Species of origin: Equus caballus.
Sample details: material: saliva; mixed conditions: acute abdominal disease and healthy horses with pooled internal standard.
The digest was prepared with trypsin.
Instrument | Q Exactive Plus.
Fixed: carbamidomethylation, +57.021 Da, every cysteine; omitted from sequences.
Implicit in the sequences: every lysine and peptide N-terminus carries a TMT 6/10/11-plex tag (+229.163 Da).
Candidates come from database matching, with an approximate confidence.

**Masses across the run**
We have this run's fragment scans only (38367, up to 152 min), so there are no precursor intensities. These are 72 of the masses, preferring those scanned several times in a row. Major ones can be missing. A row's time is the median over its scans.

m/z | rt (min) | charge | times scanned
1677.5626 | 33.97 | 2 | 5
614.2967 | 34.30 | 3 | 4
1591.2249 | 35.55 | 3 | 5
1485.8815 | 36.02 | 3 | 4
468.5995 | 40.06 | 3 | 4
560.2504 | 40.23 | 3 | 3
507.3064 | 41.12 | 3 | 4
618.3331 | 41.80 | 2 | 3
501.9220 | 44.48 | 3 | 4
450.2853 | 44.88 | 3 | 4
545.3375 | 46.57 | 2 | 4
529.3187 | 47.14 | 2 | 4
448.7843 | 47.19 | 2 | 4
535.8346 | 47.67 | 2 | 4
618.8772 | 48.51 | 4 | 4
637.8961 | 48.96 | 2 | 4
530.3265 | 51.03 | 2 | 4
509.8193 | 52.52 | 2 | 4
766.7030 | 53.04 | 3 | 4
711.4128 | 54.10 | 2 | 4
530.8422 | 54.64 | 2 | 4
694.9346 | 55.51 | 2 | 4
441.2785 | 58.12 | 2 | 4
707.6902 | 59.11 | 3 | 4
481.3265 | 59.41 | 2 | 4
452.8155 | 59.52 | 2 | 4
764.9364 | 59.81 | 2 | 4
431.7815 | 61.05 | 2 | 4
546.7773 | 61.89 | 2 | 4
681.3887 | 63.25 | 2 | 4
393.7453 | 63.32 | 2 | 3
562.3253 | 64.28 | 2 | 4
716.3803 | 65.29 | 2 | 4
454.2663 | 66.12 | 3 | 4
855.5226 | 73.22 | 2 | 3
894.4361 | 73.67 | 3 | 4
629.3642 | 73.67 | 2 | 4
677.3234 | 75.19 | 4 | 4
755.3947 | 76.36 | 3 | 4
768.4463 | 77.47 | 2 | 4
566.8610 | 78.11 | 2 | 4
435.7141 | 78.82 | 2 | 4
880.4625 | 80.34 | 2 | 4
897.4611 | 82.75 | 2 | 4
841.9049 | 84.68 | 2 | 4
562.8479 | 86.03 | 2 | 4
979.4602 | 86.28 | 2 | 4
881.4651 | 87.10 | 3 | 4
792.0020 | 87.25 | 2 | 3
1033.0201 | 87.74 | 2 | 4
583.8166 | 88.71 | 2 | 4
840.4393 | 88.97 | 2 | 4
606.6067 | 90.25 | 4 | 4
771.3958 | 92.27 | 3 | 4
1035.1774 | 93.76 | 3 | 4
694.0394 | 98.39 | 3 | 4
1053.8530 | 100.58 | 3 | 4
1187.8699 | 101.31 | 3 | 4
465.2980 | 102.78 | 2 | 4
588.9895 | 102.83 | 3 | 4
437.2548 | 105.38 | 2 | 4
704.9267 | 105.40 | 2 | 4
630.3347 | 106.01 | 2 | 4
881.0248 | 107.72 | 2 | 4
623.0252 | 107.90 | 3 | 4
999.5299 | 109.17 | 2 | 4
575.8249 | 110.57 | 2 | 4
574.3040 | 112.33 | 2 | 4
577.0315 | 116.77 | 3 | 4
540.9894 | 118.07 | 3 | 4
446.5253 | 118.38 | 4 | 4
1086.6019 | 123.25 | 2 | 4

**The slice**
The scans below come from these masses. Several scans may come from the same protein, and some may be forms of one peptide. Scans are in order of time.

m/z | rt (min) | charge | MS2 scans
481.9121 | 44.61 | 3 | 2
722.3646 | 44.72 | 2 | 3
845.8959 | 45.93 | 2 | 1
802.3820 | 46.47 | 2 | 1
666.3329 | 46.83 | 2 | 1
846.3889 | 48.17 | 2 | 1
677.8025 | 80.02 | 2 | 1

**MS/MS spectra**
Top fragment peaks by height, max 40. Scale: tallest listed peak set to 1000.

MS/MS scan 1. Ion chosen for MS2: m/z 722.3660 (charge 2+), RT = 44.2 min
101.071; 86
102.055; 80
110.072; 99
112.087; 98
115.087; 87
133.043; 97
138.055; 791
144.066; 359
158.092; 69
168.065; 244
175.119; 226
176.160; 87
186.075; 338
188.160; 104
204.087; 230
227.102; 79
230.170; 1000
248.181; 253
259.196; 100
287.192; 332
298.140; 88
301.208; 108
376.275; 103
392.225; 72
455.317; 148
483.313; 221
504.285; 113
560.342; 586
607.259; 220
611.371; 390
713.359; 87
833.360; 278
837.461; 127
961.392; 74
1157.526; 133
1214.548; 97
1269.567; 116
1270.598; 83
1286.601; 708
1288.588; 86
Leading candidate: GPVQPEACNSR
P(correct): 99%
Protein: Mucin 5AC, oligomeric mucus/gel-forming (A0A9L0SP35)
Fragment matches: Imm-Q = 101.07 | Imm-E = 102.06 | Imm-R-NH3 = 112.09 | Imm-C(cam) = 133.04 | y_1-NH3 = 158.09 | y_1 = 175.12 | cleaved tag = 230.17 | a_1 = 259.20 | b_1 = 287.19 | internal PEA = 298.14 | a_3 = 455.32 | b_3 = 483.31 | y_5 = 607.26 | b_4 = 611.37 | precursor-H2O^2+ = 713.36 | y_7 = 833.36 | b_6 = 837.46 | y_10 = 1157.53

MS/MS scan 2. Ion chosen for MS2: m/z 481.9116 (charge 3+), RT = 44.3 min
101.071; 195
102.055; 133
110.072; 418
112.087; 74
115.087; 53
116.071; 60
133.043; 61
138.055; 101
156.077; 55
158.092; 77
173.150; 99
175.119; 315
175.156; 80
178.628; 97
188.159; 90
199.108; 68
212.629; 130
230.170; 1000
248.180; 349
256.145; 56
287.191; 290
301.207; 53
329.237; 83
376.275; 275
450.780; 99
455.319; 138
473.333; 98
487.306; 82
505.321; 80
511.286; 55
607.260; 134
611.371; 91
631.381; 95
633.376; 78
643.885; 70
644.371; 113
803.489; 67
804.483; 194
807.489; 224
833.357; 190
The same neutral mass as scan 1, in a different charge state and at about the same time. The peaks in common include that scan's b_1, b_4, y_1, y_5 and y_7.
Leading candidate: GPVQPEACNSR
P(correct): 65%
Protein: Mucin 5AC, oligomeric mucus/gel-forming (A0A9L0SP35), if the peptide is right
Fragment matches: Imm-Q = 101.07 | Imm-E = 102.06 | Imm-R-NH3 = 112.09 | Imm-C(cam) = 133.04 | y_1-NH3 = 158.09 | y_1 = 175.12 | cleaved tag = 230.17 | b_1 = 287.19 | a_3 = 455.32 | y_5 = 607.26 | b_4 = 611.37 | y_7 = 833.36

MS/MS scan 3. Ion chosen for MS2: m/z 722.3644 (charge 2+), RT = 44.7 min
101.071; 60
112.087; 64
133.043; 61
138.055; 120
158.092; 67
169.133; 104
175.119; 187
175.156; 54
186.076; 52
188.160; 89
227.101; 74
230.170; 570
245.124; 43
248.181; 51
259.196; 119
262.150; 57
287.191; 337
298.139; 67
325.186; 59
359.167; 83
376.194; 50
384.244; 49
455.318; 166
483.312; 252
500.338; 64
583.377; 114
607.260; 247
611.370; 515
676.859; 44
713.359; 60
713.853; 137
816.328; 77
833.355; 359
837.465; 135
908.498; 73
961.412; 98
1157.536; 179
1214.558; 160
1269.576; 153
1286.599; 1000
Same precursor as scan 1. Recurring here: scan 1's b_1, b_3, b_4, b_6, y_1, y_5, y_7 and y_10.
Leading candidate: GPVQPEACNSR
P(correct): 99%
Protein: Mucin 5AC, oligomeric mucus/gel-forming (A0A9L0SP35)
Fragment matches: Imm-Q = 101.07 | Imm-R-NH3 = 112.09 | Imm-C(cam) = 133.04 | y_1-NH3 = 158.09 | y_1 = 175.12 | internal PE = 227.10 | cleaved tag = 230.17 | y_2-NH3 = 245.12 | a_1 = 259.20 | y_2 = 262.15 | b_1 = 287.19 | internal PEA = 298.14 | internal PVQ = 325.19 | y_3-NH3 = 359.17 | y_3 = 376.19 | b_2 = 384.24 | a_3 = 455.32 | b_3 = 483.31 | a_4 = 583.38 | y_5 = 607.26 | b_4 = 611.37 | precursor-H2O^2+ = 713.36 | precursor-NH3^2+ = 713.85 | y_7-NH3 = 816.33 | y_7 = 833.36 | b_6 = 837.47 | b_7 = 908.50 | y_8 = 961.41 | y_10 = 1157.54

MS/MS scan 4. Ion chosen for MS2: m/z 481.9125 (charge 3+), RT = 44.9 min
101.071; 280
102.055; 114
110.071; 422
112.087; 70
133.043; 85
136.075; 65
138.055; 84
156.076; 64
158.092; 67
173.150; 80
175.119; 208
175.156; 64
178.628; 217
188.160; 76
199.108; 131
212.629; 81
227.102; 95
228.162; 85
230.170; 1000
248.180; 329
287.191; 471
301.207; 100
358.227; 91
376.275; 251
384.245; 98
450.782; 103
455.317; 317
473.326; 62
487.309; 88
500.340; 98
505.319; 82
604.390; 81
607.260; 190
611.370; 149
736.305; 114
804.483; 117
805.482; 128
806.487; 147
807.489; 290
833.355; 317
Same neutral mass as scan 3, in a different charge state and at about the same time. The peaks in common include scan 3's b_1, b_2, b_4, y_1, y_5 and y_7.
Leading candidate: GPVQPEACNSR
P(correct): 99%
Protein: Mucin 5AC, oligomeric mucus/gel-forming (A0A9L0SP35)
Fragment matches: Imm-Q = 101.07 | Imm-E = 102.06 | Imm-R-NH3 = 112.09 | Imm-C(cam) = 133.04 | y_1-NH3 = 158.09 | y_1 = 175.12 | cleaved tag = 230.17 | b_1 = 287.19 | b_2 = 384.25 | a_3 = 455.32 | y_5 = 607.26 | b_4 = 611.37 | y_6 = 736.31 | y_7 = 833.36

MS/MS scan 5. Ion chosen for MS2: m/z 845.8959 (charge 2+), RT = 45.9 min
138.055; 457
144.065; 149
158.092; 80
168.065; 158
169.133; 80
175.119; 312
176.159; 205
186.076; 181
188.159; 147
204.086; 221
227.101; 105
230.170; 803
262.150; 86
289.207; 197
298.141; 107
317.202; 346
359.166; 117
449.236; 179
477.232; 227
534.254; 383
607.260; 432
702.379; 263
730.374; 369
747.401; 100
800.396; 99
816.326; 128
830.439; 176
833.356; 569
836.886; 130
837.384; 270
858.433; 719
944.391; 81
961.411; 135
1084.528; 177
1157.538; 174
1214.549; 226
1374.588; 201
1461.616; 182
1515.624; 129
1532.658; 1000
Compared with scan 1, this peptide measures about 247.06 Da heavier. Shared peaks include scan 1's y_1, y_5, y_7 and y_10. Shifted by that mass: that scan's b_1 to 534.25 (b_3 here), b_3 to 730.37 (b_5 here), b_4 to 858.43 (b_6 here), b_6 to 1084.53 (b_8 here).
Leading candidate: SCGPVQPEACNSR
P(correct): 99%
Protein: Mucin 5AC, oligomeric mucus/gel-forming (A0A9L0SP35)
Fragment matches: y_1-NH3 = 158.09 | y_1 = 175.12 | internal PE = 227.10 | cleaved tag = 230.17 | y_2 = 262.15 | a_1 = 289.21 | internal PEA = 298.14 | b_1 = 317.20 | y_3-NH3 = 359.17 | a_2 = 449.24 | b_2 = 477.23 | b_3 = 534.25 | y_5 = 607.26 | a_5 = 702.38 | b_5 = 730.37 | y_7-NH3 = 816.33 | a_6 = 830.44 | y_7 = 833.36 | precursor-H2O^2+ = 836.89 | precursor-NH3^2+ = 837.38 | b_6 = 858.43 | y_8-NH3 = 944.39 | y_8 = 961.41 | b_8 = 1084.53 | y_10 = 1157.54 | y_11 = 1214.55 | y_12 = 1374.59

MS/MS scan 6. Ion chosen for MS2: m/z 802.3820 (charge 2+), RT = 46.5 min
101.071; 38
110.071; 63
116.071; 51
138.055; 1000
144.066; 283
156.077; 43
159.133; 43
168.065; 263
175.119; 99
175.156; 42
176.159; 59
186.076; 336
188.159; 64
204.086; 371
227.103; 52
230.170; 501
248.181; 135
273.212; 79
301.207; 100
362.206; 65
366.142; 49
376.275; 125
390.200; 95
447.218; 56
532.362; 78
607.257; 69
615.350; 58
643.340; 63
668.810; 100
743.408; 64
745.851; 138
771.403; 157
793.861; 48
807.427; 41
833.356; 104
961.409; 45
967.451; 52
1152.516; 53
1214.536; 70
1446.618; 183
Compared with scan 5, this peptide measures about 87.03 Da lighter. Recurring here: scan 5's y_1, y_5, y_7, y_8 and y_11. Shifted by that mass: that scan's b_2 to 390.20 (b_1 here), b_3 to 447.22 (b_2 here), b_5 to 643.34 (b_4 here), b_6 to 771.40 (b_5 here).
Leading candidate: CGPVQPEACNSR
P(correct): 99%
Protein: Mucin 5AC, oligomeric mucus/gel-forming (A0A9L0SP35)
Fragment matches: Imm-Q = 101.07 | y_1 = 175.12 | cleaved tag = 230.17 | a_1 = 362.21 | b_1 = 390.20 | b_2 = 447.22 | y_5 = 607.26 | a_4 = 615.35 | b_4 = 643.34 | a_5 = 743.41 | b_5 = 771.40 | precursor-NH3^2+ = 793.86 | y_7 = 833.36 | y_8 = 961.41 | y_11 = 1214.54

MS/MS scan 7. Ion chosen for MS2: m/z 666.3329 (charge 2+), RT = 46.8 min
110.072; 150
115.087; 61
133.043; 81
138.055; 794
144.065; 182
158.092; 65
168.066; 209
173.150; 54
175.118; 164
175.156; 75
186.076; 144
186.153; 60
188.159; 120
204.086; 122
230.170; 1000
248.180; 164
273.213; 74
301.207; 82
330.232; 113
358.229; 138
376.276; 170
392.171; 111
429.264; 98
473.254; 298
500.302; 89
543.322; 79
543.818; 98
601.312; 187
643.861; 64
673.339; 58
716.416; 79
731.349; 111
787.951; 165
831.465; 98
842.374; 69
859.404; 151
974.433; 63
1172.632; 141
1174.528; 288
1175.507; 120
Leading candidate: QDQPLECGR
P(correct): 99%
Protein: Mucin 5AC, oligomeric mucus/gel-forming (A0A9L0SP35)
Fragment matches: Imm-C(cam) = 133.04 | y_1-NH3 = 158.09 | y_1 = 175.12 | cleaved tag = 230.17 | a_1 = 330.23 | b_1 = 358.23 | y_3 = 392.17 | b_2 = 473.25 | b_3 = 601.31 | y_6 = 731.35 | y_7-NH3 = 842.37 | y_7 = 859.40 | y_8 = 974.43

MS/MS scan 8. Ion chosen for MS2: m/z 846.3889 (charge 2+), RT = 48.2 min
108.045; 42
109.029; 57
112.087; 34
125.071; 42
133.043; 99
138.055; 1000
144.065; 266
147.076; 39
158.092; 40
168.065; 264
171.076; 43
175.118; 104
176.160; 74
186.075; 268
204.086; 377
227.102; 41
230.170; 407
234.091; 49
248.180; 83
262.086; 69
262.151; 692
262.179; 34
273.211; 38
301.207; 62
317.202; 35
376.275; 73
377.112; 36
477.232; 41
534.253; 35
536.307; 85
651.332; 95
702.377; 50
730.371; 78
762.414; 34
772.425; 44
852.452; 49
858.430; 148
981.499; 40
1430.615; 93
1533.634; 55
Compared with scan 5, this peptide measures about 0.99 Da heavier. The peaks in common include scan 5's b_1, b_2, b_3, b_5, b_6, y_1 and y_2.
Leading candidate: SCGPVQPEACN(deam)SR
P(correct): 99%
Protein: Mucin 5AC, oligomeric mucus/gel-forming (A0A9L0SP35)
Fragment matches: Imm-R-NH3 = 112.09 | Imm-C(cam) = 133.04 | y_1-NH3 = 158.09 | y_1 = 175.12 | cleaved tag = 230.17 | y_2 = 262.15 | b_1 = 317.20 | b_2 = 477.23 | b_3 = 534.25 | a_5 = 702.38 | b_5 = 730.37 | b_6 = 858.43 | b_11 = 1430.62

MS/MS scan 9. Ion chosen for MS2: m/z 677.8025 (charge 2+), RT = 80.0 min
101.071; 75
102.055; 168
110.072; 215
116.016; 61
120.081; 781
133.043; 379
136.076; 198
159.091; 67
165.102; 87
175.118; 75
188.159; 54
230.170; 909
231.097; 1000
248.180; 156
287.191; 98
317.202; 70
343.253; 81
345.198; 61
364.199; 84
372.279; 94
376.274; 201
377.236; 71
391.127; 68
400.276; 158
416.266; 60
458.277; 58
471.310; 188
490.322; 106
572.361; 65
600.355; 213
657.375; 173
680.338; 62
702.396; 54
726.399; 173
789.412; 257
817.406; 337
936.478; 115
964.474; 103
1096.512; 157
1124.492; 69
Leading candidate: GLAEGCFCPD
P(correct): 99%
Protein: Mucin 5AC, oligomeric mucus/gel-forming (A0A9L0SP35)
Fragment matches: Imm-E = 102.06 | Imm-F = 120.08 | Imm-C(cam) = 133.04 | cleaved tag = 230.17 | y_2 = 231.10 | b_1 = 287.19 | a_2 = 372.28 | y_3 = 391.13 | b_2 = 400.28 | b_3 = 471.31 | a_4 = 572.36 | b_4 = 600.36 | b_5 = 657.38 | a_6 = 789.41 | b_6 = 817.41 | a_7 = 936.48 | b_7 = 964.47

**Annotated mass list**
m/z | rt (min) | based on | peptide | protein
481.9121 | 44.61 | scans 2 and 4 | GPVQPEACNSR | Mucin 5AC, oligomeric mucus/gel-forming (A0A9L0SP35)
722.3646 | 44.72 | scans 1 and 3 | GPVQPEACNSR | Mucin 5AC, oligomeric mucus/gel-forming (A0A9L0SP35)
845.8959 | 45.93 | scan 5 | SCGPVQPEACNSR | Mucin 5AC, oligomeric mucus/gel-forming (A0A9L0SP35)
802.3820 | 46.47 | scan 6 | CGPVQPEACNSR | Mucin 5AC, oligomeric mucus/gel-forming (A0A9L0SP35)
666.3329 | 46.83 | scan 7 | QDQPLECGR | Mucin 5AC, oligomeric mucus/gel-forming (A0A9L0SP35)
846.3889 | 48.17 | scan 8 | SCGPVQPEACN(deam)SR | Mucin 5AC, oligomeric mucus/gel-forming (A0A9L0SP35)
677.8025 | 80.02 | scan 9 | GLAEGCFCPD | Mucin 5AC, oligomeric mucus/gel-forming (A0A9L0SP35)

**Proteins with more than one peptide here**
- Scans 1, 3, 4, 5, 6, 7, 8 and 9: 5 peptides of Mucin 5AC, oligomeric mucus/gel-forming (A0A9L0SP35). These scans cover residues 1125-1137, 1145-1154 and 1212-1220 of its 1516 residues. Scan 2 may belong here too.